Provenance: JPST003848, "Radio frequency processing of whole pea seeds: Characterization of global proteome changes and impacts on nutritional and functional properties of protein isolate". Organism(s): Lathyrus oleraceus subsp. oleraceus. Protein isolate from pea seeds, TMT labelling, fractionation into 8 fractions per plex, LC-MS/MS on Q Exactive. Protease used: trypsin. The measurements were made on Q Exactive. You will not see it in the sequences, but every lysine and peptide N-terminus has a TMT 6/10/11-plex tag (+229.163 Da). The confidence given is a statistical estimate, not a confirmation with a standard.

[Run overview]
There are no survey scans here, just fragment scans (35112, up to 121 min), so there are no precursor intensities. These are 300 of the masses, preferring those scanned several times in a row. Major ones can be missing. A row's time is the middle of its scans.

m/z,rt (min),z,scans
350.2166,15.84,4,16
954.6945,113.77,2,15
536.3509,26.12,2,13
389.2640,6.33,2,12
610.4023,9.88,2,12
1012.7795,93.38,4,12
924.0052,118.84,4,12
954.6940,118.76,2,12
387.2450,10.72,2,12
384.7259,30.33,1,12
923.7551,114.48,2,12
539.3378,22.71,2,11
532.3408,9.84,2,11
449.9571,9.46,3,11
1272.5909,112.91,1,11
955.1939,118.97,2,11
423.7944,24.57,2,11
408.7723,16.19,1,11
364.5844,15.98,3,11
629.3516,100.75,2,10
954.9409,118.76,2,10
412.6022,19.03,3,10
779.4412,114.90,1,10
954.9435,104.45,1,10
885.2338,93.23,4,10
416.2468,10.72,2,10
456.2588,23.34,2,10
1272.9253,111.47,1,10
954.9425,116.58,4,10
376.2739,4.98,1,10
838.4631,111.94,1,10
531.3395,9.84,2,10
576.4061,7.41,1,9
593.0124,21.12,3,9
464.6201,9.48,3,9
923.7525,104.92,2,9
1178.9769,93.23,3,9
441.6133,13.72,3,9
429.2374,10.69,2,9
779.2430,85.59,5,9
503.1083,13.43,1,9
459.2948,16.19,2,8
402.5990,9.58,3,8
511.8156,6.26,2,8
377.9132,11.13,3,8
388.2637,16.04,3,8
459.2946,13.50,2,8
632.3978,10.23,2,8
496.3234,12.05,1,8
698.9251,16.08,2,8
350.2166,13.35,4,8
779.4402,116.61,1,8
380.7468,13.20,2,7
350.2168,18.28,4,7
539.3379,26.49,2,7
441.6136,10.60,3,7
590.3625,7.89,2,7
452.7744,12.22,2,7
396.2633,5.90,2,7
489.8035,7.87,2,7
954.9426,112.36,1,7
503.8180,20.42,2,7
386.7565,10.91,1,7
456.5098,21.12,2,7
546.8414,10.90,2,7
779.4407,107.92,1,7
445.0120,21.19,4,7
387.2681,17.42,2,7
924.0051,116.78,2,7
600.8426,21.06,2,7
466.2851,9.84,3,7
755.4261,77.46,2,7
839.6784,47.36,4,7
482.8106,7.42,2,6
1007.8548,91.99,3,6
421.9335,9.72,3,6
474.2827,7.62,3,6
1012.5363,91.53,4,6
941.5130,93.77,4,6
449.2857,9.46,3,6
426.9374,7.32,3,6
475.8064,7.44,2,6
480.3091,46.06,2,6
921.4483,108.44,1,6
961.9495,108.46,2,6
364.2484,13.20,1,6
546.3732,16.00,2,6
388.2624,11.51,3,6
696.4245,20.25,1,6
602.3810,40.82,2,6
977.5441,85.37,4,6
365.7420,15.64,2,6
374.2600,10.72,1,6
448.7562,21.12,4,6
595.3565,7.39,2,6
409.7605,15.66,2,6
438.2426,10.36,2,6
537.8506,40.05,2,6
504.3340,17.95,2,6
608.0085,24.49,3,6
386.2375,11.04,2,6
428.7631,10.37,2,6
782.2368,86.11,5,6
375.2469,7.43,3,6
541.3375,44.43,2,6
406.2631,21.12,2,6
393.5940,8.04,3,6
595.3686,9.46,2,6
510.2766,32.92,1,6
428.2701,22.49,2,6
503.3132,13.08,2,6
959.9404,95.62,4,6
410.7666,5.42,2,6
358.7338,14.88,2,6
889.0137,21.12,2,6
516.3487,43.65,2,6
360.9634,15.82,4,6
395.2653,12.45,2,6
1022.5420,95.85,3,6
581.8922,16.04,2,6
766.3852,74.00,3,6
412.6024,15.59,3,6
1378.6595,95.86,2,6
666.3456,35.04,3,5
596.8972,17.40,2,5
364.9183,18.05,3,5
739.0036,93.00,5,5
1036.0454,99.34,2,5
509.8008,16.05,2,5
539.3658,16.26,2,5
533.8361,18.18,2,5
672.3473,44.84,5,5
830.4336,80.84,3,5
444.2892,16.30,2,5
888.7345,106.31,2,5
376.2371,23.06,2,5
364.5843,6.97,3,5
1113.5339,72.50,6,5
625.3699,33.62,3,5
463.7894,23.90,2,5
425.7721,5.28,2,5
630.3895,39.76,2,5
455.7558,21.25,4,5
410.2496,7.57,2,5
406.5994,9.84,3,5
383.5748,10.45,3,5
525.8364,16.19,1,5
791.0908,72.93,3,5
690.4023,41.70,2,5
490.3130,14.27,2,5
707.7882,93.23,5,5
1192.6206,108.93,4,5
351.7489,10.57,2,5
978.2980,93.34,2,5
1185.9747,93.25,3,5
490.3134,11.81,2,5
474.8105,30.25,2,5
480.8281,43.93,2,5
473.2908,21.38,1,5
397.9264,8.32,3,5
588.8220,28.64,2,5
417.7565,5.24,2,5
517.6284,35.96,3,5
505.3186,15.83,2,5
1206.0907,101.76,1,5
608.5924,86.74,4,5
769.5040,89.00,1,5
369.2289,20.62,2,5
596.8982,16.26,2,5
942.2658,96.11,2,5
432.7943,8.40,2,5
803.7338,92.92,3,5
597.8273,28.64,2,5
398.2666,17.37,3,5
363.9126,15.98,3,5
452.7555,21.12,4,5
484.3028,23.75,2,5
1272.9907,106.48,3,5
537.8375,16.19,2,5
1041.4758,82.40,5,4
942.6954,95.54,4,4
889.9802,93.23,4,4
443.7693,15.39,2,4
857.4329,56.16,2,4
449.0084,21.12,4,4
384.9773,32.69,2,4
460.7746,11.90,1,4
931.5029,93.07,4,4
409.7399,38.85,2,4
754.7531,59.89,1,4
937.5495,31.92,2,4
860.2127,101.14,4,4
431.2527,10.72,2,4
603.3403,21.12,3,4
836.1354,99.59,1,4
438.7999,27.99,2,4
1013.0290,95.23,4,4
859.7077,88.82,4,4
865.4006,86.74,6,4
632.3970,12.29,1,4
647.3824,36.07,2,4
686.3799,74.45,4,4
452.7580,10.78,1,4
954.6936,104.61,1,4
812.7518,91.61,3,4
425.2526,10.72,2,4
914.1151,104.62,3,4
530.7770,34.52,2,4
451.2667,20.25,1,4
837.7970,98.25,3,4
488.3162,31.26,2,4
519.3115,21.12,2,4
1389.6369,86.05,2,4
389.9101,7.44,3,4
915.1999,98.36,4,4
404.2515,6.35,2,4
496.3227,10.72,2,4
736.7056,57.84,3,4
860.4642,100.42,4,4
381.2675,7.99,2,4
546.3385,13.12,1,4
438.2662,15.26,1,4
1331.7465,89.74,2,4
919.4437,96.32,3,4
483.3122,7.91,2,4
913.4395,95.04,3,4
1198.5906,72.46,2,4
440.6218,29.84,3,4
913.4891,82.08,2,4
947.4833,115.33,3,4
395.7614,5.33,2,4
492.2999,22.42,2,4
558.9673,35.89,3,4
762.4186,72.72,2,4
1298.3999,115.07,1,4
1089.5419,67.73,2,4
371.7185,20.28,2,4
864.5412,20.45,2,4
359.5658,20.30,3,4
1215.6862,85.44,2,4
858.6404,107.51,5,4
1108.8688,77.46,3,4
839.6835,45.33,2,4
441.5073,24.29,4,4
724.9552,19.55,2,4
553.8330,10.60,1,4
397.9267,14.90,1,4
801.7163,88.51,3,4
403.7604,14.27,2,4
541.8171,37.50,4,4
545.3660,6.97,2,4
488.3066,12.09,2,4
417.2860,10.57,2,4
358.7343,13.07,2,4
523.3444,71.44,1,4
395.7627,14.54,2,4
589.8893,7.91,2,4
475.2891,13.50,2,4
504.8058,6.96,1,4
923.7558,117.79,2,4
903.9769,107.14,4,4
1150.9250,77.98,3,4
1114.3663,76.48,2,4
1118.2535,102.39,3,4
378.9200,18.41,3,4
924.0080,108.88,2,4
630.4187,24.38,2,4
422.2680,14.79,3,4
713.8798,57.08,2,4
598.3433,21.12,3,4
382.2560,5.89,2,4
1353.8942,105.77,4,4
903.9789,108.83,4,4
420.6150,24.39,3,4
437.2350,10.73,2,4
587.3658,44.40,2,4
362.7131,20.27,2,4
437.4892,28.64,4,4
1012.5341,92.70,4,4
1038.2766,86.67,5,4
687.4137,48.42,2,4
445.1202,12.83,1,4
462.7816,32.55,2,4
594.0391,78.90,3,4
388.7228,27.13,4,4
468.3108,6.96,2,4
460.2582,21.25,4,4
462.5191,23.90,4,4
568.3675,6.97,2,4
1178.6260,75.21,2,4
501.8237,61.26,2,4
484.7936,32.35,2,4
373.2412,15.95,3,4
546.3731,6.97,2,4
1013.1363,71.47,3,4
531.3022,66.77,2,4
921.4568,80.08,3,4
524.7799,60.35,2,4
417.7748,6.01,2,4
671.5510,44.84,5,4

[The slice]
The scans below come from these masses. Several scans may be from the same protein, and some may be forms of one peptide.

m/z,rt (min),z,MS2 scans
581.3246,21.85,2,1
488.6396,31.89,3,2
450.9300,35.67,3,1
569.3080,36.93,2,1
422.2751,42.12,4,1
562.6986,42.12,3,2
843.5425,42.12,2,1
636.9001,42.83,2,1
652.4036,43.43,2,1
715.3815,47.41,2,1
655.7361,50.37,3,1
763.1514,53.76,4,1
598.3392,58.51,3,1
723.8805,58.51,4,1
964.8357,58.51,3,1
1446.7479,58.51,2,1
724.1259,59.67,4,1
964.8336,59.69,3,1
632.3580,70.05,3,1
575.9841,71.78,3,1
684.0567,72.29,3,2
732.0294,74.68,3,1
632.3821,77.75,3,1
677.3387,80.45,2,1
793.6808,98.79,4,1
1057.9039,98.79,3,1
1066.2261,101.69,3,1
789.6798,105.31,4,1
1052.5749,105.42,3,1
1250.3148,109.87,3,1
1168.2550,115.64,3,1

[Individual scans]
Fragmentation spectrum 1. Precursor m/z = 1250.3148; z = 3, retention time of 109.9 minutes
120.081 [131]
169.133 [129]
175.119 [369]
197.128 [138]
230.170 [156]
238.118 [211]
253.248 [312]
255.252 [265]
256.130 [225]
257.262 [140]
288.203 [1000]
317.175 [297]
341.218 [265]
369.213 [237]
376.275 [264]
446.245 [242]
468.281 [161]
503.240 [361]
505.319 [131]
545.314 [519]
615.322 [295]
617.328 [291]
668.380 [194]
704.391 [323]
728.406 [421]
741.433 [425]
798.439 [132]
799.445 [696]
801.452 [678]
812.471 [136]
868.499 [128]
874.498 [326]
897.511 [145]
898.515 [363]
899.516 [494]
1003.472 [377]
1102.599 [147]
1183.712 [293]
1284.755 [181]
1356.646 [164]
What each peak is: none made
Putative IDs: none found

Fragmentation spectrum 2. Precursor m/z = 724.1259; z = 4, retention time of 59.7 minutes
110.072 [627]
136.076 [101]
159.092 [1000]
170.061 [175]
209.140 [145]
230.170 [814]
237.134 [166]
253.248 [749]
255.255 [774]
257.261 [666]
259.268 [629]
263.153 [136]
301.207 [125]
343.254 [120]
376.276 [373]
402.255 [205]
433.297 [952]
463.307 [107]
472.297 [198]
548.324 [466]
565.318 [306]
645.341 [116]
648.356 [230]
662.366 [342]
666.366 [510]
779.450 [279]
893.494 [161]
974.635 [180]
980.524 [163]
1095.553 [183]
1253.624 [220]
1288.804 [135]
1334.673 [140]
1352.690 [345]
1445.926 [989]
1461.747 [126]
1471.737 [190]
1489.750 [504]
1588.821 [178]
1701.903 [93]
What each peak is: {"y_1 +K": 376.276, "y_2 +G": 433.297, "y_3 +N(+0.98)": 548.324, "y_4 +N": 662.366, "b_1 +A": 301.207, "b_2 +T": 402.255, "b_3 +Y": 565.318, "b_4 +T": 666.366, "b_5 +L": 779.450, "b_6 +N": 893.494, "b_7 +S": 980.524, "b_8 +D": 1095.553, "b_10 +GT": 1253.624, "b_11 +V": 1352.690, "b_12 +H": 1489.750, "b_13 +V": 1588.821, "b_14 +L": 1701.903, "y_4-NH3": 645.341, "b_4-H2O": 648.356, "b_11-H2O": 1334.673, "b_12-H2O": 1471.737, "a_12": 1461.747, "int(VH-CO)": 209.140, "int(VH)": 237.134, "H immonium": 110.072, "Y immonium": 136.076, "W immonium": 159.092, "tag ion": 230.170}
Putative IDs:
* ATYTLNSDGTVHVLNETWNN(+0.98)GK 0.99

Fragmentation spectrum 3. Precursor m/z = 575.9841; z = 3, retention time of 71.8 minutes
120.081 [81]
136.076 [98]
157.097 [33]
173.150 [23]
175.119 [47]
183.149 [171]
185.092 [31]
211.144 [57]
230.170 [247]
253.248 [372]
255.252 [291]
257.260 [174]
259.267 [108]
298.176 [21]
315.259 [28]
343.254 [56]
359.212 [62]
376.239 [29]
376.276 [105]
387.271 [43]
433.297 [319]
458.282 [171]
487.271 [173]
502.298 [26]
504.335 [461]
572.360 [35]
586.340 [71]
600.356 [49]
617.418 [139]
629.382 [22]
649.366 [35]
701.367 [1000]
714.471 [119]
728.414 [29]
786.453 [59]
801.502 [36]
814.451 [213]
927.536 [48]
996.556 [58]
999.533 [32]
What each peak is: {"y_1 +R": 175.119, "y_3 +VI": 387.271, "y_4 +D": 502.298, "y_5 +F": 649.366, "b_1 +E": 359.212, "b_2 +Q": 487.271, "b_3 +I": 600.356, "b_4 +Q": 728.414, "a_3": 572.360, "F immonium": 120.081, "Y immonium": 136.076, "tag ion": 230.170}
Putative IDs:
* EQIQSYVFDVIR 0.90
Likely interfering peptide: LDQDILSPLAGK [z=3] - y_1 376.276, y_2 433.297, b_2 458.282, y_3 504.335, b_3 586.340, y_4 617.418, b_4 701.367, y_5 714.471, y_6 801.502, b_5 814.451, b_6 927.536

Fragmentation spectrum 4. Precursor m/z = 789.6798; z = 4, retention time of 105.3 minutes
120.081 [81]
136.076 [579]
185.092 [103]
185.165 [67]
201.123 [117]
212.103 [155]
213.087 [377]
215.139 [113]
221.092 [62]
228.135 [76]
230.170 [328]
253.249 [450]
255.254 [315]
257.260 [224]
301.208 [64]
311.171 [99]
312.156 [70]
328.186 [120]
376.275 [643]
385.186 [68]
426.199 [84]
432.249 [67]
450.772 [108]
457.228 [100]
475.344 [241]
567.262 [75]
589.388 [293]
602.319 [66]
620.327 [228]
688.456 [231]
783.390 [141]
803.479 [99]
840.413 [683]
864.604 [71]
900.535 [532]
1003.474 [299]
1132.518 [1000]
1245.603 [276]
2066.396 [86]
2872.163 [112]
What each peak is: {"y_1 +K": 376.275, "y_2 +V": 475.344, "y_3 +N": 589.388, "y_4 +V": 688.456, "y_5 +D": 803.479, "y_6 +P": 900.535, "y_6 2+": 450.772, "b_1 +A": 301.208, "b_2 +M": 432.249, "b_4 +ST": 620.327, "b_5 +Y": 783.390, "b_6 +G": 840.413, "b_7 +Y": 1003.474, "b_8 +E": 1132.518, "b_9 +I": 1245.603, "b_4-H2O": 602.319, "int(PD-CO)": 185.092, "int(PD)": 213.087, "int(TL)": 215.139, "int(YG)": 221.092, "int(VQ)": 228.135, "int(PDV)": 312.156, "int(IVD)": 328.186, "int(PDVN)": 426.199, "int(VDIE)": 457.228, "Y immonium": 136.076, "tag ion": 230.170}
Putative IDs:
* AMSTYGYEIVQTLIVDIEPDVNVK 0.99

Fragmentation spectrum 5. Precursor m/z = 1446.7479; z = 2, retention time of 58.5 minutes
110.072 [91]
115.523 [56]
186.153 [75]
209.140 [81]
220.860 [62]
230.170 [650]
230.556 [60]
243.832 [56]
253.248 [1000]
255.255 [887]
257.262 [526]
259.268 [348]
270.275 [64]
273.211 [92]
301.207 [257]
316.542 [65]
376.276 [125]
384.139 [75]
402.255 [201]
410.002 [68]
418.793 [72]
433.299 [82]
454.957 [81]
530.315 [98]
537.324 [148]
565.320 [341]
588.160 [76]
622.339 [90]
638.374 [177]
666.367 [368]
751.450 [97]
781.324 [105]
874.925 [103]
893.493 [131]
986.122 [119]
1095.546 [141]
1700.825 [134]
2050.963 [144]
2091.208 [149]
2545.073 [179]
Relative to scan 2, the neutral mass is about 0.99 Da lighter. Shared peaks include scan 2's b_1, b_2, b_3, b_4, b_6, b_8, y_1 and y_2.
What each peak is: {"y_1 +K": 376.276, "y_2 +G": 433.299, "b_1 +A": 301.207, "b_2 +T": 402.255, "b_3 +Y": 565.320, "b_4 +T": 666.367, "b_6 +LN": 893.493, "b_8 +SD": 1095.546, "y_3-NH3": 530.315, "a_1": 273.211, "a_3": 537.324, "a_4": 638.374, "H immonium": 110.072, "tag ion": 230.170}
Putative IDs:
* ATYTLNSDGTVHVLNETWNNGK 0.90

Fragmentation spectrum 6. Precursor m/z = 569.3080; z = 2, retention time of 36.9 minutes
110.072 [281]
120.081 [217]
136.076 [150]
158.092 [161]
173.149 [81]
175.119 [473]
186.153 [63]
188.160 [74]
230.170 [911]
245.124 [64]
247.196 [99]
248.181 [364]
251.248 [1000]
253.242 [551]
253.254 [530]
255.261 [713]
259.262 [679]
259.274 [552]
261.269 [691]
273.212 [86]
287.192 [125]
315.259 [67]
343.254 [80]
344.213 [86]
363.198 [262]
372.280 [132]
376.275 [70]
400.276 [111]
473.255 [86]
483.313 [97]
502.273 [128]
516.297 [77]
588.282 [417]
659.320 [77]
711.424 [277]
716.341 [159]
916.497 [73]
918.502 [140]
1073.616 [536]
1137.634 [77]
What each peak is: {"y_1 +R": 175.119, "y_3 +TS": 363.198, "b_1 +G": 287.192, "b_2 +L": 400.276, "y_1-NH3": 158.092, "y_2-NH3": 245.124, "b_3-CH4SO": 483.313, "b_5-CH4SO": 711.424, "a_2": 372.280, "tag ion": 230.170}
Putative IDs:
* GLM(+15.99)LDTSR 0.45

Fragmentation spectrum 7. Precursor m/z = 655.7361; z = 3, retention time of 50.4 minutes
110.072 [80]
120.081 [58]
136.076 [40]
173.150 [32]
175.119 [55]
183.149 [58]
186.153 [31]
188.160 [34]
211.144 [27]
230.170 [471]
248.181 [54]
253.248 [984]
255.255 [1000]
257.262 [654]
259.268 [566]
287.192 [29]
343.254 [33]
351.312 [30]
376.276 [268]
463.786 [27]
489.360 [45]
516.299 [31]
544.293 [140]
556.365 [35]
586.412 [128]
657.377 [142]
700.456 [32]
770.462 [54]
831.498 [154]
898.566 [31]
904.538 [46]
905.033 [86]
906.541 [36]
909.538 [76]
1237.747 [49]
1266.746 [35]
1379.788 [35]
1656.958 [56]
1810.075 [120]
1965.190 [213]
What each peak is: {"y_1 +K": 376.276, "y_2 +I": 489.360, "y_3 +P": 586.412, "y_4 +N": 700.456, "b_1 +G": 287.192, "b_3 +QE": 544.293, "b_4 +I": 657.377, "b_5 +I": 770.462, "b_6 2+ +R": 463.786, "b_10": 1379.788, "y_12-NH3 2+": 831.498, "b_6-NH3": 909.538, "a_3": 516.299, "prec": 1965.190, "tag ion": 230.170}
Putative IDs:
* GQEIIRPIENPIK 0.99

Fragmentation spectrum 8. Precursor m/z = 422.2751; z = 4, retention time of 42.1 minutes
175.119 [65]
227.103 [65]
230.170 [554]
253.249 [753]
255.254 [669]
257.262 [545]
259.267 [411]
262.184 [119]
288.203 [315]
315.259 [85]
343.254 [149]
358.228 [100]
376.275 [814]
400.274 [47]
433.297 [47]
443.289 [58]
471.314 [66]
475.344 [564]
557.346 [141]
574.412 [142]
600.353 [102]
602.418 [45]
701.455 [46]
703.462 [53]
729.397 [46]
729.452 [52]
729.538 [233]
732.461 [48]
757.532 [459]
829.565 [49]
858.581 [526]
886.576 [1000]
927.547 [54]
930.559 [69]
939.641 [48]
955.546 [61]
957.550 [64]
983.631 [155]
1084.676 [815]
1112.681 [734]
What each peak is: {"y_1 +K": 376.275, "y_2 +V": 475.344, "y_3 +V": 574.412, "y_4 +E": 703.462, "b_1 +I": 343.254, "b_2 +G": 400.274, "b_3 +K": 757.532, "b_4 +E": 886.576, "b_5 +P": 983.631, "b_6 +E": 1112.681, "a_1": 315.259, "a_3": 729.538, "a_4": 858.581, "a_6": 1084.676, "int(EP)": 227.103, "tag ion": 230.170}
Putative IDs:
* IGKEPEVVK 0.99

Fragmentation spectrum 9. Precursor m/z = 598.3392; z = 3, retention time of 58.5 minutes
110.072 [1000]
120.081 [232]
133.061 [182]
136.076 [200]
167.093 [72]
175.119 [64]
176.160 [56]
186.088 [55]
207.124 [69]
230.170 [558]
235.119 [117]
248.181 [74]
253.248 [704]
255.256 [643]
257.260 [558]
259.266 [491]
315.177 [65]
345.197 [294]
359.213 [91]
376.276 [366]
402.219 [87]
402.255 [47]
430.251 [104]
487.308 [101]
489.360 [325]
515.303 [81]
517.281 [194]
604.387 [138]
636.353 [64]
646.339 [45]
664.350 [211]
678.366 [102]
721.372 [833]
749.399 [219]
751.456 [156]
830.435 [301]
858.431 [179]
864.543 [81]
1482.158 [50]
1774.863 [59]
What each peak is: {"y_1 +K": 376.276, "y_2 +I": 489.360, "y_3 +D": 604.387, "y_4 +F": 751.456, "y_5 +I": 864.543, "b_1 +E": 359.213, "b_2 +A": 430.251, "b_3 +S": 517.281, "b_4 +F": 664.350, "b_5 +G": 721.372, "b_6 +H": 858.431, "b_4-H2O": 646.339, "a_2": 402.255, "a_4": 636.353, "a_6": 830.435, "H immonium": 110.072, "F immonium": 120.081, "tag ion": 230.170}
Putative IDs:
* EASFGHAIFDIK 0.99

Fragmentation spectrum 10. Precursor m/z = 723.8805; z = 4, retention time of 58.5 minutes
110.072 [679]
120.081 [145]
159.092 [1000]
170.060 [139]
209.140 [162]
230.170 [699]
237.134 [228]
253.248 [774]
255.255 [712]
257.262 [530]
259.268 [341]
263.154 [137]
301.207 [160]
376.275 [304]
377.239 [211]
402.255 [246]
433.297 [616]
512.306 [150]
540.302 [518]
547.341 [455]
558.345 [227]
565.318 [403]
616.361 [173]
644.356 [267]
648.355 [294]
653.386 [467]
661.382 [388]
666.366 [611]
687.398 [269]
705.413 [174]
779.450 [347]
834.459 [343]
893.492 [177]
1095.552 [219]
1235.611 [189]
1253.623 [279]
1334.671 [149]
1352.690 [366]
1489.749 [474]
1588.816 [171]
The same neutral mass as scan 5, at another charge and at about the same time. Recurring here: scan 5's b_1, b_2, b_3, b_4, b_6, b_8, y_1 and y_2.
What each peak is: {"y_1 +K": 376.275, "y_2 +G": 433.297, "y_3 +N": 547.341, "y_4 +N": 661.382, "b_1 +A": 301.207, "b_2 +T": 402.255, "b_3 +Y": 565.318, "b_4 +T": 666.366, "b_5 +L": 779.450, "b_6 +N": 893.492, "b_8 +SD": 1095.552, "b_10 +GT": 1253.623, "b_11 +V": 1352.690, "b_12 +H": 1489.749, "b_13 +V": 1588.816, "y_4-NH3": 644.356, "b_4-H2O": 648.355, "b_10-H2O": 1235.611, "b_11-H2O": 1334.671, "int(VH-CO)": 209.140, "int(VH)": 237.134, "H immonium": 110.072, "W immonium": 159.092, "tag ion": 230.170}
Putative IDs:
* ATYTLNSDGTVHVLNETWNNGK 0.99

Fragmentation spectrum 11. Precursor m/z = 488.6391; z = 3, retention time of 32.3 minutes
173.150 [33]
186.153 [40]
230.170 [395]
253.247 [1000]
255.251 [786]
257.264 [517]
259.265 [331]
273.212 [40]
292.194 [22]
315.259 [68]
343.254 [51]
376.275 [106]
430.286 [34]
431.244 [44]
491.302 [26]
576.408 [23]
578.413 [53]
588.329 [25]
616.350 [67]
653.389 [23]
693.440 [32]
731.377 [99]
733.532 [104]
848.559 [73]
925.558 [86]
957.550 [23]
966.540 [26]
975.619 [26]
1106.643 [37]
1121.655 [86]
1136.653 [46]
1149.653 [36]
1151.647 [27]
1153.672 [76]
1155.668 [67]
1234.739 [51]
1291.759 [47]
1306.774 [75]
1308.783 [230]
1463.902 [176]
What each peak is: {"y_1 +K": 376.275, "y_2 +K": 733.532, "y_3 +D": 848.559, "y_6 +SAD": 1121.655, "b_1 +L": 343.254, "b_2 +S": 430.286, "b_4 +AD": 616.350, "b_5 +D": 731.377, "a_1": 315.259, "prec": 1463.902, "tag ion": 230.170}
Putative IDs:
* LSADDKK 0.90

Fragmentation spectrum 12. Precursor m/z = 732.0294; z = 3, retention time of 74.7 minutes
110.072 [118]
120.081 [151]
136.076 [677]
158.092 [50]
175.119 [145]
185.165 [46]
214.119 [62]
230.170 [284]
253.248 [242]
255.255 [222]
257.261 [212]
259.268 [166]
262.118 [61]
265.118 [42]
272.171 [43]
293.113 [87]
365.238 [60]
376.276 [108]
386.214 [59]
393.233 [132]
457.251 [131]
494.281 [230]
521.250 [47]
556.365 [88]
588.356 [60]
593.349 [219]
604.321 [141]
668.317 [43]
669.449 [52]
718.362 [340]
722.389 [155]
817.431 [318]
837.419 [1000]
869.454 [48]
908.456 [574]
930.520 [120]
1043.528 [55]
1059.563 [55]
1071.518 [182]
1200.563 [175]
What each peak is: {"y_1 +R": 175.119, "y_4 +AQM(+15.99)": 521.250, "y_5 +F": 668.317, "b_1 +Y": 393.233, "b_2 +T": 494.281, "b_3 +V": 593.349, "b_4 +E": 722.389, "b_5 +D": 837.419, "b_6 +A": 908.456, "b_7 +Y": 1071.518, "b_8 +E": 1200.563, "y_1-NH3": 158.092, "y_3-CH4SO": 386.214, "y_4-CH4SO": 457.251, "y_5-CH4SO": 604.321, "y_6-CH4SO": 718.362, "y_7-CH4SO": 817.431, "y_8-CH4SO": 930.520, "y_9-CH4SO": 1059.563, "a_1": 365.238, "a_7": 1043.528, "int(VN)": 214.119, "int(NF)": 262.118, "int(YE-CO)": 265.118, "int(YE)": 293.113, "F immonium": 120.081, "Y immonium": 136.076, "tag ion": 230.170}
Putative IDs:
* YTVEDAYEIVNFAQM(+15.99)R 0.99

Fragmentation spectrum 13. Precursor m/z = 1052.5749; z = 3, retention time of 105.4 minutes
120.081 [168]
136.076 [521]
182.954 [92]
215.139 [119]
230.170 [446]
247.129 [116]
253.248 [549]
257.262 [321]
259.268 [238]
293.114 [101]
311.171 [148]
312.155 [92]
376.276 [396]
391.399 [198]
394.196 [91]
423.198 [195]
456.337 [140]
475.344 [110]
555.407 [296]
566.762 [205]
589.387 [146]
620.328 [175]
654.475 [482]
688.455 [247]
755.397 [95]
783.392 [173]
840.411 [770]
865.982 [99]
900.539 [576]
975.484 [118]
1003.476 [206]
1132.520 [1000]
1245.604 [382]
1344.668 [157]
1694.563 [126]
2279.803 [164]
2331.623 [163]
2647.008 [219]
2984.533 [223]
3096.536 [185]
Same neutral mass as scan 4, at another charge and at about the same time. Shared peaks include that scan's b_7, b_8, b_9, y_1, y_2, y_3, y_4 and y_6.
What each peak is: {"y_1 +K": 376.276, "y_2 +V": 475.344, "y_3 +N": 589.387, "y_4 +V": 688.455, "y_6 +PD": 900.539, "b_4": 620.328, "b_5 +Y": 783.392, "b_6 +G": 840.411, "b_7 +Y": 1003.476, "b_8 +E": 1132.520, "b_9 +I": 1245.604, "b_10 +V": 1344.668, "a_5": 755.397, "a_7": 975.484, "int(TL)": 215.139, "int(YE)": 293.114, "int(PDV)": 312.155, "Y immonium": 136.076, "tag ion": 230.170}
Putative IDs:
* AMSTYGYEIVQTLIVDIEPDVNVK 0.99

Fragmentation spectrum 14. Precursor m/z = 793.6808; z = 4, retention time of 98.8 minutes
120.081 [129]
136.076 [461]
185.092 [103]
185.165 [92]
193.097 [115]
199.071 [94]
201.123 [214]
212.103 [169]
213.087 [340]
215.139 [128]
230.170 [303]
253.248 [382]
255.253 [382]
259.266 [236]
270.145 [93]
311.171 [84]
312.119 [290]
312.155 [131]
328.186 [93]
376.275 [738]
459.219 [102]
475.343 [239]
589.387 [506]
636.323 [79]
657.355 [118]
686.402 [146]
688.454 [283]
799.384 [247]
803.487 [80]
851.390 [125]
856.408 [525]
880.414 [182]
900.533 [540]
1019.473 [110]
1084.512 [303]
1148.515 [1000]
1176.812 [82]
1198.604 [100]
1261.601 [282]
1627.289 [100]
Against scan 13, this peptide measures about 15.99 Da heavier. Shared peaks include scan 13's y_1, y_2, y_3, y_4 and y_6. Moved by the same mass: scan 13's b_4 to 636.323, b_5 to 799.384, b_6 to 856.408, b_7 to 1019.473, b_8 to 1148.515.
What each peak is: {"y_1 +K": 376.275, "y_2 +V": 475.343, "y_3 +N": 589.387, "y_4 +V": 688.454, "y_5 +D": 803.487, "y_6 +P": 900.533, "b_4": 636.323, "b_5 +Y": 799.384, "b_6 +G": 856.408, "b_7 +Y": 1019.473, "b_8 +E": 1148.515, "b_9 +I": 1261.601, "b_8-CH4SO": 1084.512, "int(PD-CO)": 185.092, "int(PD)": 213.087, "int(TL)": 215.139, "int(PDV)": 312.155, "int(IVD)": 328.186, "Y immonium": 136.076, "tag ion": 230.170}
Putative IDs:
* AM(+15.99)STYGYEIVQTLIVDIEPDVNVK 0.99

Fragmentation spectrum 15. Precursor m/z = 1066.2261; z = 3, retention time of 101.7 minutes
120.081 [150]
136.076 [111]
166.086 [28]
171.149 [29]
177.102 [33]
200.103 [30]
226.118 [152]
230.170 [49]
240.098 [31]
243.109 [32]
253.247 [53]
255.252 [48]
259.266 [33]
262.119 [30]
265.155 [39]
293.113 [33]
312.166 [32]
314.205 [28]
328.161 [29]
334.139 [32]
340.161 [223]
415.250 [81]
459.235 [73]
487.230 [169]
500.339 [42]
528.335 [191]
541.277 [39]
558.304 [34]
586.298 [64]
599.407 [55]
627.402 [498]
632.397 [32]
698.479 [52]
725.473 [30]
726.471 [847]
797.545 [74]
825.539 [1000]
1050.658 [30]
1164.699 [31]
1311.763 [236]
What each peak is: none made
Putative IDs: not identified

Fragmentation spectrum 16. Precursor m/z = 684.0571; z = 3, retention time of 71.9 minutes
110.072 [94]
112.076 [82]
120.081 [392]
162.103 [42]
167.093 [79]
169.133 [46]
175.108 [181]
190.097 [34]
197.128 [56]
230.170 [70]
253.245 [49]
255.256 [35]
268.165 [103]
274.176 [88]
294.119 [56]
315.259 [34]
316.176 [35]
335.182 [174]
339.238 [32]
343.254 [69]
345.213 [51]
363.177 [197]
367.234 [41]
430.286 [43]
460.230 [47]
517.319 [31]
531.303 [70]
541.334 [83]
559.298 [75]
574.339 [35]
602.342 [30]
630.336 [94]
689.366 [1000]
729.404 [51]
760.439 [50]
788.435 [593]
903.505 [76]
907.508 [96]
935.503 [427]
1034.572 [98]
What each peak is: {"y_13 2+": 760.439, "b_3 +DSV": 531.303, "b_7": 935.503, "b_8 +V": 1034.572, "y_2-NH3": 430.286, "a_7": 907.508, "F immonium": 120.081, "tag ion": 230.170}
Putative IDs:
* DSVIGFSVNVPGTTAK 0.60

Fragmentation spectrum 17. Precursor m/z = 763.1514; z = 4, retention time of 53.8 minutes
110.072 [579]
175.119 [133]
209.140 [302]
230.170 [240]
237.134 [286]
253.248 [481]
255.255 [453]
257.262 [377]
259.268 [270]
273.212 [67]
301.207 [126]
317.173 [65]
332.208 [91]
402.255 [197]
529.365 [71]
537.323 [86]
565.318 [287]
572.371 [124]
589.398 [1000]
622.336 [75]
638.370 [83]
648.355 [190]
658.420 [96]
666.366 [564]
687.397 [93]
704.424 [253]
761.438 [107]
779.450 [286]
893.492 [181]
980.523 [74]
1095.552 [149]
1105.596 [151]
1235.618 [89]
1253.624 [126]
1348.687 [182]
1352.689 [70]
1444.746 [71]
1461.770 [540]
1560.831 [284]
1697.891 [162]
Against scan 2, the neutral mass is about 156.10 Da heavier. Shared peaks include that scan's b_3, b_4, b_5, b_6, b_7, b_8, b_10 and b_11. Shifted by that mass: that scan's y_2 to 589.398 (y_3 here), y_3 to 704.424 (y_4 here).
What each peak is: {"y_1 +R": 175.119, "y_3 +GK": 589.398, "y_4 +N(+0.98)": 704.424, "y_7 +TWN": 1105.596, "y_9 +NE": 1348.687, "y_10 +L": 1461.770, "y_11 +V": 1560.831, "y_12 +H": 1697.891, "b_1 +A": 301.207, "b_2 +T": 402.255, "b_3 +Y": 565.318, "b_4 +T": 666.366, "b_5 +L": 779.450, "b_6 +N": 893.492, "b_7 +S": 980.523, "b_8 +D": 1095.552, "b_10 +GT": 1253.624, "b_11 +V": 1352.689, "y_3-NH3": 572.371, "y_4-NH3": 687.397, "y_10-NH3": 1444.746, "b_4-H2O": 648.355, "b_5-H2O": 761.438, "b_10-H2O": 1235.618, "a_1": 273.212, "a_3": 537.323, "a_4": 638.370, "int(VH-CO)": 209.140, "int(VH)": 237.134, "H immonium": 110.072, "tag ion": 230.170}
Putative IDs:
* ATYTLNSDGTVHVLNETWNN(+0.98)GKR 0.99

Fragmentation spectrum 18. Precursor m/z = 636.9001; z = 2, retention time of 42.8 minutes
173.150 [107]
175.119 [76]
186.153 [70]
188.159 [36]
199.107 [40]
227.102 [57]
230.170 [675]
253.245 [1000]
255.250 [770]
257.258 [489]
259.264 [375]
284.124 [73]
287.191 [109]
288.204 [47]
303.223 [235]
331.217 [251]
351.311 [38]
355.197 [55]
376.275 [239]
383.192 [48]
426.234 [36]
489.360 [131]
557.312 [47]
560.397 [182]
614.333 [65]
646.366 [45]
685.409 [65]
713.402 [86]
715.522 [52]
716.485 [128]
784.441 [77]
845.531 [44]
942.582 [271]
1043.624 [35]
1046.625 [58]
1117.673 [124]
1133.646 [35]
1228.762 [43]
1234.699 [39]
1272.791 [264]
What each peak is: {"y_1 +K": 376.275, "y_2 +L": 489.360, "y_3 +A": 560.397, "y_5 +GV": 716.485, "y_6 +E": 845.531, "y_7 +P": 942.582, "b_1 +T": 331.217, "b_3 +PE": 557.312, "b_4 +G": 614.333, "b_5 +V": 713.402, "b_6 +A": 784.441, "a_1": 303.223, "a_5": 685.409, "prec": 1272.791, "int(PEG)": 284.124, "int(PEGV)": 383.192, "tag ion": 230.170}
Putative IDs:
* TPEGVALK 0.99

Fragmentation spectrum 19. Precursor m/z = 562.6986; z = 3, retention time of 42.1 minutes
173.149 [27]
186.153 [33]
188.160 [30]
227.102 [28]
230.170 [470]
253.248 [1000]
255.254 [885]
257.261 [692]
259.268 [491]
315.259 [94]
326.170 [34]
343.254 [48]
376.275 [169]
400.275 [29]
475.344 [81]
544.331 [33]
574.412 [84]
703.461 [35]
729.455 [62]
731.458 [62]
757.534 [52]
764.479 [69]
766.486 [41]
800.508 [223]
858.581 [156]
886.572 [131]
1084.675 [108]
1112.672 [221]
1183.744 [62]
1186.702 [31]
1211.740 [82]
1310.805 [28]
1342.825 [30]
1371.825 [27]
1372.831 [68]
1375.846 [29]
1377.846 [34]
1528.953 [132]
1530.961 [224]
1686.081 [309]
Same neutral mass as scan 8, at another charge and at about the same time. The peaks in common include scan 8's b_2, b_3, b_4, b_6, y_1, y_2, y_3 and y_4.
What each peak is: {"y_1 +K": 376.275, "y_2 +V": 475.344, "y_3 +V": 574.412, "y_4 +E": 703.461, "y_5 +P": 800.508, "b_1 +I": 343.254, "b_2 +G": 400.275, "b_3 +K": 757.534, "b_4 +E": 886.572, "b_6 +PE": 1112.672, "b_7 +V": 1211.740, "b_8 +V": 1310.805, "a_1": 315.259, "a_4": 858.581, "a_6": 1084.675, "a_7": 1183.744, "prec": 1686.081, "tag ion": 230.170}
Putative IDs:
* IGKEPEVVK 0.99

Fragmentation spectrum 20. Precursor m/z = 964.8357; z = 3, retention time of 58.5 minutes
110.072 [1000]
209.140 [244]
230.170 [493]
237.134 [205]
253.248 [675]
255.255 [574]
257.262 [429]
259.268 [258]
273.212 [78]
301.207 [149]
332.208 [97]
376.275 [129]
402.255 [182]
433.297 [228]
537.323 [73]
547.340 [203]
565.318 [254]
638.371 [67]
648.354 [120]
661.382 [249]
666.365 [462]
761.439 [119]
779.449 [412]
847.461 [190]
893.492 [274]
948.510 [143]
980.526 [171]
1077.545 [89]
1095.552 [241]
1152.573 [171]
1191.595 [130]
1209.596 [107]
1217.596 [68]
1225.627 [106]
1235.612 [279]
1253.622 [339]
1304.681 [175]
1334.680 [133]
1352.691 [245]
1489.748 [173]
Same neutral mass as scan 5, in a different charge state and at about the same time. Recurring here: scan 5's b_1, b_2, b_3, b_4, b_6, b_8, y_1 and y_2.
What each peak is: {"y_1 +K": 376.275, "y_2 +G": 433.297, "y_3 +N": 547.340, "y_4 +N": 661.382, "y_5 +W": 847.461, "y_6 +T": 948.510, "y_7 +E": 1077.545, "y_8 +N": 1191.595, "y_9 +L": 1304.681, "b_1 +A": 301.207, "b_2 +T": 402.255, "b_3 +Y": 565.318, "b_4 +T": 666.365, "b_5 +L": 779.449, "b_6 +N": 893.492, "b_7 +S": 980.526, "b_8 +D": 1095.552, "b_9 +G": 1152.573, "b_10 +T": 1253.622, "b_11 +V": 1352.691, "b_12 +H": 1489.748, "b_4-H2O": 648.354, "b_5-H2O": 761.439, "b_10-H2O": 1235.612, "b_11-H2O": 1334.680, "a_1": 273.212, "a_3": 537.323, "a_4": 638.371, "a_10": 1225.627, "int(VH-CO)": 209.140, "int(VH)": 237.134, "H immonium": 110.072, "tag ion": 230.170}
Putative IDs:
* ATYTLNSDGTVHVLNETWNNGK 0.99

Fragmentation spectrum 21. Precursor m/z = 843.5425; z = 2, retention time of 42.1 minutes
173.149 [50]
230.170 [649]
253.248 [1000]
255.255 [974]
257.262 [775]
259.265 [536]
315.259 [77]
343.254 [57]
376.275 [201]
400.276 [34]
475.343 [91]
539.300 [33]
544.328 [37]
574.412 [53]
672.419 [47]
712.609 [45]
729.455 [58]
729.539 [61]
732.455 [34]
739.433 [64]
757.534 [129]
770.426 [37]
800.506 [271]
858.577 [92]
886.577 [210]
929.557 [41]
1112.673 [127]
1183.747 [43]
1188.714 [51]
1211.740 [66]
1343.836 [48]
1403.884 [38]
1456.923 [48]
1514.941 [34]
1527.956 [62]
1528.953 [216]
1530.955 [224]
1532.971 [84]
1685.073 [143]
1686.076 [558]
Same neutral mass as scan 8, at another charge and at about the same time. The peaks in common include that scan's b_1, b_2, b_3, b_4, b_6, y_1, y_2 and y_3.
What each peak is: {"y_1 +K": 376.275, "y_2 +V": 475.343, "y_3 +V": 574.412, "y_5 +PE": 800.506, "y_6 +E": 929.557, "y_8 +GK": 1343.836, "y_8 2+": 672.419, "b_1 +I": 343.254, "b_2 +G": 400.276, "b_3 +K": 757.534, "b_4 +E": 886.577, "b_6 +PE": 1112.673, "b_7 +V": 1211.740, "a_1": 315.259, "a_3": 729.539, "a_4": 858.577, "a_7": 1183.747, "prec": 1686.076, "int(GKE)": 544.328, "tag ion": 230.170}
Putative IDs:
* IGKEPEVVK 0.99

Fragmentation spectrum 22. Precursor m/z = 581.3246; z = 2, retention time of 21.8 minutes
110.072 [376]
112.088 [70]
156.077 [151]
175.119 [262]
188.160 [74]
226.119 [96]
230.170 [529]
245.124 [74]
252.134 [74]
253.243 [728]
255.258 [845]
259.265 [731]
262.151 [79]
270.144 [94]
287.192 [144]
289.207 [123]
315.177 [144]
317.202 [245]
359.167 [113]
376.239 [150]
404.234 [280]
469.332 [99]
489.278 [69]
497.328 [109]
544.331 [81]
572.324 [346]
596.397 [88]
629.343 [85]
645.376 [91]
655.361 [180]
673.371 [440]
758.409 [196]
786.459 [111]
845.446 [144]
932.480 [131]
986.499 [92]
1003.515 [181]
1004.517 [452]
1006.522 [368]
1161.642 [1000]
What each peak is: none made
Putative IDs: unknown

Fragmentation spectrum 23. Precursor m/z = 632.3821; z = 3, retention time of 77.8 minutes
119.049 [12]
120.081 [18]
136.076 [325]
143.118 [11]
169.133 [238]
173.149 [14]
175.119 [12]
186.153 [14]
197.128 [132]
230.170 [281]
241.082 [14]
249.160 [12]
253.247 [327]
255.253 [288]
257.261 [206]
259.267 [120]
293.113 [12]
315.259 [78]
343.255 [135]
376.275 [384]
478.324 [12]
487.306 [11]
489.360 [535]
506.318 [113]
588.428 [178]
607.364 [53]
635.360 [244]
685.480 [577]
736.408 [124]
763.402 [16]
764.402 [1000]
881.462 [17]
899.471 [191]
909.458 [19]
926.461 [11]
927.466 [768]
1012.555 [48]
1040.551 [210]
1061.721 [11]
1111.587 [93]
What each peak is: {"y_1 +K": 376.275, "y_2 +I": 489.360, "y_3 +V": 588.428, "y_4 +P": 685.480, "b_1 +I": 343.255, "b_2 +Y": 506.318, "b_3 +E": 635.360, "b_4 +E": 764.402, "b_5 +Y": 927.466, "b_6 +L": 1040.551, "b_7 +A": 1111.587, "b_5-H2O": 909.458, "a_1": 315.259, "a_2": 478.324, "a_3": 607.364, "a_4": 736.408, "a_5": 899.471, "a_6": 1012.555, "int(VP-CO)": 169.133, "int(VP)": 197.128, "int(YE)": 293.113, "Y immonium": 136.076, "tag ion": 230.170}
Putative IDs:
* IYEEYLAVPVIK 0.99

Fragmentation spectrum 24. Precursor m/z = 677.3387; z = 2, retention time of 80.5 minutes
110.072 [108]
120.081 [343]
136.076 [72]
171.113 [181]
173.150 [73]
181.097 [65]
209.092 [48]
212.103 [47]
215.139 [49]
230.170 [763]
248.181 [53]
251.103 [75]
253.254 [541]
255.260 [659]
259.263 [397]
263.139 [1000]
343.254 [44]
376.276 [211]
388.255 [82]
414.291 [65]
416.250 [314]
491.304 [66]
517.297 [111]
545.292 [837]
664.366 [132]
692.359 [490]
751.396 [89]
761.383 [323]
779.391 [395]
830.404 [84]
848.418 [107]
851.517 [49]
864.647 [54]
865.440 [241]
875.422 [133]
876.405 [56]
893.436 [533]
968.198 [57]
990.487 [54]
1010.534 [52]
What each peak is: {"y_2 +PF": 263.139, "b_1 +W": 416.250, "b_2 +E": 545.292, "b_3 +F": 692.359, "b_4 +S": 779.391, "b_5 +N": 893.436, "b_6 +P": 990.487, "b_4-H2O": 761.383, "b_5-H2O": 875.422, "b_5-NH3": 876.405, "a_1": 388.255, "a_2": 517.297, "a_3": 664.366, "a_4": 751.396, "a_5": 865.440, "int(NP)": 212.103, "F immonium": 120.081, "tag ion": 230.170}
Putative IDs:
* WEFSNPTPF 0.99

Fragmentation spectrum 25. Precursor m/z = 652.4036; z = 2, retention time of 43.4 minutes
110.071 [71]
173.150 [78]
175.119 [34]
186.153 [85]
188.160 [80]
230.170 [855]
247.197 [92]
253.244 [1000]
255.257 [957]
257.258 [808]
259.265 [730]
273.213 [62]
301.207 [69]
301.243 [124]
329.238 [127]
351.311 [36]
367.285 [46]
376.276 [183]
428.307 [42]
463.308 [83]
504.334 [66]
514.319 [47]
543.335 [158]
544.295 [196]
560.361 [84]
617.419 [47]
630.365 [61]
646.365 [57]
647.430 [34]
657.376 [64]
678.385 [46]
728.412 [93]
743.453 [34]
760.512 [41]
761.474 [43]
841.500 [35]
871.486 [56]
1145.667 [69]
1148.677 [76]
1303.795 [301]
What each peak is: {"y_1 +K": 376.276, "y_2 +S": 463.308, "y_4 +AL": 647.430, "y_5 +I": 760.512, "b_1 +A": 301.207, "b_3 +QD": 544.295, "b_4 +I": 657.376, "b_5 +A": 728.412, "b_6 +L": 841.500, "a_1": 273.213, "prec": 1303.795, "tag ion": 230.170}
Putative IDs:
* AQDIALSK 0.90

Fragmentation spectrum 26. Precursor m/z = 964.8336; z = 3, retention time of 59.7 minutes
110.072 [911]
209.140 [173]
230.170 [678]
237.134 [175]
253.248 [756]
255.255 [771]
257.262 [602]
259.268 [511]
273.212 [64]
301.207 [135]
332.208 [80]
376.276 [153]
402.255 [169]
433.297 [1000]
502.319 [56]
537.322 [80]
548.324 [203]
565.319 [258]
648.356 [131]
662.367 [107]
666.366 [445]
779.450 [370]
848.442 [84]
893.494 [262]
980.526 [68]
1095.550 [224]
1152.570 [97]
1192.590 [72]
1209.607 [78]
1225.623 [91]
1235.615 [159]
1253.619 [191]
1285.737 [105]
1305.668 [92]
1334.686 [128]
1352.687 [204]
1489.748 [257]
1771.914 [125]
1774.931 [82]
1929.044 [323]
The same neutral mass as scan 5, in a different charge state. The peaks in common include scan 5's b_1, b_2, b_3, b_4, b_6, b_8, y_1 and y_2.
What each peak is: {"y_1 +K": 376.276, "y_2 +G": 433.297, "b_1 +A": 301.207, "b_2 +T": 402.255, "b_3 +Y": 565.319, "b_4 +T": 666.366, "b_5 +L": 779.450, "b_6 +N": 893.494, "b_7 +S": 980.526, "b_8 +D": 1095.550, "b_9 +G": 1152.570, "b_10 +T": 1253.619, "b_11 +V": 1352.687, "b_12 +H": 1489.748, "b_4-H2O": 648.356, "b_10-H2O": 1235.615, "b_11-H2O": 1334.686, "a_1": 273.212, "a_3": 537.322, "a_10": 1225.623, "int(VH-CO)": 209.140, "int(VH)": 237.134, "H immonium": 110.072, "tag ion": 230.170}
Putative IDs:
* ATYTLNSDGTVHVLNETWNNGK 0.99

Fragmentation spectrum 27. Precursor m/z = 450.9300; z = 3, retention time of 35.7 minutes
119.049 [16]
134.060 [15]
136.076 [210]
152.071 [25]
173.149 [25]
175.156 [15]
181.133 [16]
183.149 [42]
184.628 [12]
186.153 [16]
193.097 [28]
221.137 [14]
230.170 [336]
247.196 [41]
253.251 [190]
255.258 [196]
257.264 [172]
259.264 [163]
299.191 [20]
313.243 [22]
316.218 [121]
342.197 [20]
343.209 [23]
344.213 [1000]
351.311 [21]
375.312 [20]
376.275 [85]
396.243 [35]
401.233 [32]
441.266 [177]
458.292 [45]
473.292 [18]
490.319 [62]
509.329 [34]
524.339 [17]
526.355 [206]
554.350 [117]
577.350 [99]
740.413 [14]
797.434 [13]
What each peak is: {"y_1 +K": 376.275, "b_1 +N": 344.213, "b_2 +P": 441.266, "b_3 +L": 554.350, "a_1": 316.218, "a_3": 526.355, "Y immonium": 136.076, "tag ion": 230.170}
Putative IDs:
* NPLEEYK 0.90

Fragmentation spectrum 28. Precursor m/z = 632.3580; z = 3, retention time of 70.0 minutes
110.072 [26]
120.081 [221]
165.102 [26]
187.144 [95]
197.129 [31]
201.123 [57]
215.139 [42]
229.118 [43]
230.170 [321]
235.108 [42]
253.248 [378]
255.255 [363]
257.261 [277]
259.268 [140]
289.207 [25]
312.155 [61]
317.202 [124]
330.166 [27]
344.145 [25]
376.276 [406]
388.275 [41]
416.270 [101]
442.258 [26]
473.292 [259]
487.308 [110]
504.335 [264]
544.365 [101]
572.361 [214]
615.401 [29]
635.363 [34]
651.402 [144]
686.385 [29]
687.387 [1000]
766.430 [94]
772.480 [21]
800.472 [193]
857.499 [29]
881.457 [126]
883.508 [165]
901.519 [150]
What each peak is: {"y_1 +K": 376.276, "y_2 +Q": 504.335, "y_3 +F": 651.402, "y_4 +D": 766.430, "y_5 +D": 881.457, "b_1 +S": 317.202, "b_2 +V": 416.270, "b_3 +G": 473.292, "b_4 +V": 572.361, "b_5 +D": 687.387, "b_6 +L": 800.472, "b_7 +T": 901.519, "y_2-NH3": 487.308, "b_7-H2O": 883.508, "a_1": 289.207, "a_2": 388.275, "a_4": 544.365, "a_6": 772.480, "int(LT-CO)": 187.144, "int(LT-H2O)": 197.129, "int(DL-CO)": 201.123, "int(LT)": 215.139, "int(DL)": 229.118, "int(DLT-H2O)": 312.155, "int(DLT)": 330.166, "int(LDD)": 344.145, "F immonium": 120.081, "tag ion": 230.170}
Putative IDs:
* SVGVDLTLDDFQK 0.99

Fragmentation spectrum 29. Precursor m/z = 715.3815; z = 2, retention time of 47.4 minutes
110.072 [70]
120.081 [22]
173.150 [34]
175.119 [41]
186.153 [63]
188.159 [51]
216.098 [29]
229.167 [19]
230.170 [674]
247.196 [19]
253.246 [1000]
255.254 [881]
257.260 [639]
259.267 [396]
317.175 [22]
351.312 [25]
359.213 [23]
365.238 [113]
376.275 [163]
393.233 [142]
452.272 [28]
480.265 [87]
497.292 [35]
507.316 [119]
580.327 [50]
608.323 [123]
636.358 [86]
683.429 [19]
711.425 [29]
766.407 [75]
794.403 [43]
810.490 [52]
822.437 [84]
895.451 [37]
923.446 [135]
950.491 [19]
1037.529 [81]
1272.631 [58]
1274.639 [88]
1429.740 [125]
What each peak is: {"y_1 +K": 376.275, "y_2 +M": 507.316, "y_3 +E": 636.358, "y_4 +W": 822.437, "y_5 +Q": 950.491, "y_6 +S": 1037.529, "b_1 +Y": 393.233, "b_2 +S": 480.265, "b_3 +Q": 608.323, "b_4 +W": 794.403, "b_5 +E": 923.446, "a_1": 365.238, "a_2": 452.272, "a_3": 580.327, "a_4": 766.407, "a_5": 895.451, "tag ion": 230.170}
Putative IDs:
* YSQWEMK 0.99

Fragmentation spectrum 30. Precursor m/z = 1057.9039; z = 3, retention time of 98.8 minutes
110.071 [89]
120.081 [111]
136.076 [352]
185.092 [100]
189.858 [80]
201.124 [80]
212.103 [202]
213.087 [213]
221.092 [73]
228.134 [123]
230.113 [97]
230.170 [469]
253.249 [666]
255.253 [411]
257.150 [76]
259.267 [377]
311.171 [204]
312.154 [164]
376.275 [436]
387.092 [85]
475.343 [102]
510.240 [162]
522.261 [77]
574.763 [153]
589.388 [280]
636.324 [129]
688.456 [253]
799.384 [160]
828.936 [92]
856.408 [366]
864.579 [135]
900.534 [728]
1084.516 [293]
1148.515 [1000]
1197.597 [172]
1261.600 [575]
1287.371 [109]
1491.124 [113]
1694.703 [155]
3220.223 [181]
The same neutral mass as scan 14, in a different charge state and at about the same time. Shared peaks include that scan's b_6, b_8, b_9, y_1, y_2, y_3, y_4 and y_6.
What each peak is: {"y_1 +K": 376.275, "y_2 +V": 475.343, "y_3 +N": 589.388, "y_4 +V": 688.456, "y_6 +PD": 900.534, "b_4": 636.324, "b_5 +Y": 799.384, "b_6 +G": 856.408, "b_8 +YE": 1148.515, "b_9 +I": 1261.600, "b_8-CH4SO": 1084.516, "b_9-CH4SO": 1197.597, "int(PD-CO)": 185.092, "int(QT-H2O)": 212.103, "int(PD)": 213.087, "int(YG)": 221.092, "int(VQ)": 228.134, "int(QT)": 230.113, "int(PDV)": 312.154, "Y immonium": 136.076, "tag ion": 230.170}
Putative IDs:
* AM(+15.99)STYGYEIVQTLIVDIEPDVNVK 0.90

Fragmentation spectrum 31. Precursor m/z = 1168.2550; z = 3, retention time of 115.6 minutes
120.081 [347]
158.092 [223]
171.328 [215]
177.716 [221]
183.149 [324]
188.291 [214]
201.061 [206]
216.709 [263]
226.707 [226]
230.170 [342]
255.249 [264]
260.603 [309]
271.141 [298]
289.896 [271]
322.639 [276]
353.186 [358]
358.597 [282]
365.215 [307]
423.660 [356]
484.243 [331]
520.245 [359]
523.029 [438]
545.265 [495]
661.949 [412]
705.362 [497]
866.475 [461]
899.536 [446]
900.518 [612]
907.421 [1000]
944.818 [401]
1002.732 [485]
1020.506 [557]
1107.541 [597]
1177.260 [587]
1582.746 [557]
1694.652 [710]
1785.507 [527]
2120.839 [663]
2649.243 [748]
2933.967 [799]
What each peak is: {"b_5": 705.362, "b_7 +SD": 907.421, "b_8 +L": 1020.506, "b_9 +S": 1107.541, "y_1-NH3": 158.092, "F immonium": 120.081, "tag ion": 230.170}
Putative IDs:
* SSEATSDLSVFVGDLAIDVTDAMLQEVFASR 0.60

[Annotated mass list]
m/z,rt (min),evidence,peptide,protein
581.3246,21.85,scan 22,no label,-
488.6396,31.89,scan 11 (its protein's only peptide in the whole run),LSADDKK,Mediator of RNA polymerase II transcription subunit 37c (A0A9D4Y742) (rests on one peptide)
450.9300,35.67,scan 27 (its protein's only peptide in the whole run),NPLEEYK,Protein translocase subunit SecA (A0A9D5AFF7) (rests on one peptide)
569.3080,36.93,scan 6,GLM(+15.99)LDTSR (only a guess),"Beta-hexosaminidase (A0A9D5B6X5), if the peptide is right"
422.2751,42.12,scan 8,IGKEPEVVK,Lipocalin/cytosolic fatty-acid binding domain-containing protein (A0A9D4X6Z1)
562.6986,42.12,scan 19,IGKEPEVVK,Lipocalin/cytosolic fatty-acid binding domain-containing protein (A0A9D4X6Z1)
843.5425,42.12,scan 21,IGKEPEVVK,Lipocalin/cytosolic fatty-acid binding domain-containing protein (A0A9D4X6Z1)
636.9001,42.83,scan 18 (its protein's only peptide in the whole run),TPEGVALK,Enoyl reductase (ER) domain-containing protein (A0A9D5A093) (rests on one peptide)
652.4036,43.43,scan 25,AQDIALSK,Beta-hexosaminidase (A0A9D5B6X5)
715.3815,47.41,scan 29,YSQWEMK,proline--tRNA ligase (A0A9D4XU55)
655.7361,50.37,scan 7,GQEIIRPIENPIK,dihydroxy-acid dehydratase (A0A9D5BNY2)
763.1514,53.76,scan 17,ATYTLNSDGTVHVLNETWNN(+0.98)GKR,Lipocalin/cytosolic fatty-acid binding domain-containing protein (A0A9D4X6Z1)
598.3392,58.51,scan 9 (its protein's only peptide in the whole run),EASFGHAIFDIK,Purple acid phosphatase (A0A9D4VTU8) (rests on one peptide)
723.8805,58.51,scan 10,ATYTLNSDGTVHVLNETWNNGK,Lipocalin/cytosolic fatty-acid binding domain-containing protein (A0A9D4X6Z1)
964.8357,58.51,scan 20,ATYTLNSDGTVHVLNETWNNGK,Lipocalin/cytosolic fatty-acid binding domain-containing protein (A0A9D4X6Z1)
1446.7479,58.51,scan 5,ATYTLNSDGTVHVLNETWNNGK,Lipocalin/cytosolic fatty-acid binding domain-containing protein (A0A9D4X6Z1)
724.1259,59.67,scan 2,ATYTLNSDGTVHVLNETWNN(+0.98)GK,Lipocalin/cytosolic fatty-acid binding domain-containing protein (A0A9D4X6Z1)
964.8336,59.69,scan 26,ATYTLNSDGTVHVLNETWNNGK,Lipocalin/cytosolic fatty-acid binding domain-containing protein (A0A9D4X6Z1)
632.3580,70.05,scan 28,SVGVDLTLDDFQK,dihydroxy-acid dehydratase (A0A9D5BNY2)
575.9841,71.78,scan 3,EQIQSYVFDVIR,Hypersensitive-induced response protein-like protein 2 (A0A9D5BG83)
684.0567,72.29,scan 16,DSVIGFSVNVPGTTAK (uncertain),"a variant or close relative of Hypersensitive-induced response protein-like protein 2 (A0A9D5BG83), if the peptide is right"
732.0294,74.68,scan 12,YTVEDAYEIVNFAQM(+15.99)R,Beta-hexosaminidase (A0A9D5B6X5)
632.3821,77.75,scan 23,IYEEYLAVPVIK,proline--tRNA ligase (A0A9D4XU55)
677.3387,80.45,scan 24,WEFSNPTPF,proline--tRNA ligase (A0A9D4XU55)
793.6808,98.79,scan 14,AM(+15.99)STYGYEIVQTLIVDIEPDVNVK,Hypersensitive-induced response protein-like protein 2 (A0A9D5BG83)
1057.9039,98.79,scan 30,AM(+15.99)STYGYEIVQTLIVDIEPDVNVK,Hypersensitive-induced response protein-like protein 2 (A0A9D5BG83)
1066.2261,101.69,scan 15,no label,-
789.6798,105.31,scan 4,AMSTYGYEIVQTLIVDIEPDVNVK,Hypersensitive-induced response protein-like protein 2 (A0A9D5BG83)
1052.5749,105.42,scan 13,AMSTYGYEIVQTLIVDIEPDVNVK,Hypersensitive-induced response protein-like protein 2 (A0A9D5BG83)
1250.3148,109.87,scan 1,no label,-
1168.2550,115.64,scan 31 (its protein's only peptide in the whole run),SSEATSDLSVFVGDLAIDVTDAMLQEVFASR (uncertain),"Polyadenylate-binding protein rbp47b (A0A9D4VQJ9), if the peptide is right (rests on one peptide)"

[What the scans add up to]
- Scans 2, 5, 8, 10, 17, 19, 20, 21 and 26: 3 peptides of Lipocalin/cytosolic fatty-acid binding domain-containing protein (KIW84_040232, A0A9D4X6Z1). These scans cover residues 5-13 and 44-66 of its 170 residues.
- Scans 3, 4, 13, 14 and 30: 2 peptides of Hypersensitive-induced response protein-like protein 2 (KIW84_011944, A0A9D5BG83). These scans cover residues 95-106 and 135-158 of its 286 residues. Scan 16 may belong here too.
- Scans 7 and 28: 2 peptides of dihydroxy-acid dehydratase (KIW84_014941, A0A9D5BNY2). These scans cover residues 353-365 and 431-443 of its 627 residues.
- Scans 12 and 25: 2 peptides of Beta-hexosaminidase (KIW84_035628, A0A9D5B6X5). These scans cover residues 260-275 and 376-383 of its 551 residues. Scan 6 may belong here too.
- Scans 23, 24 and 29: 3 peptides of proline--tRNA ligase (KIW84_030807, A0A9D4XU55). These scans cover residues 189-197, 232-243 and 385-391 of its 533 residues.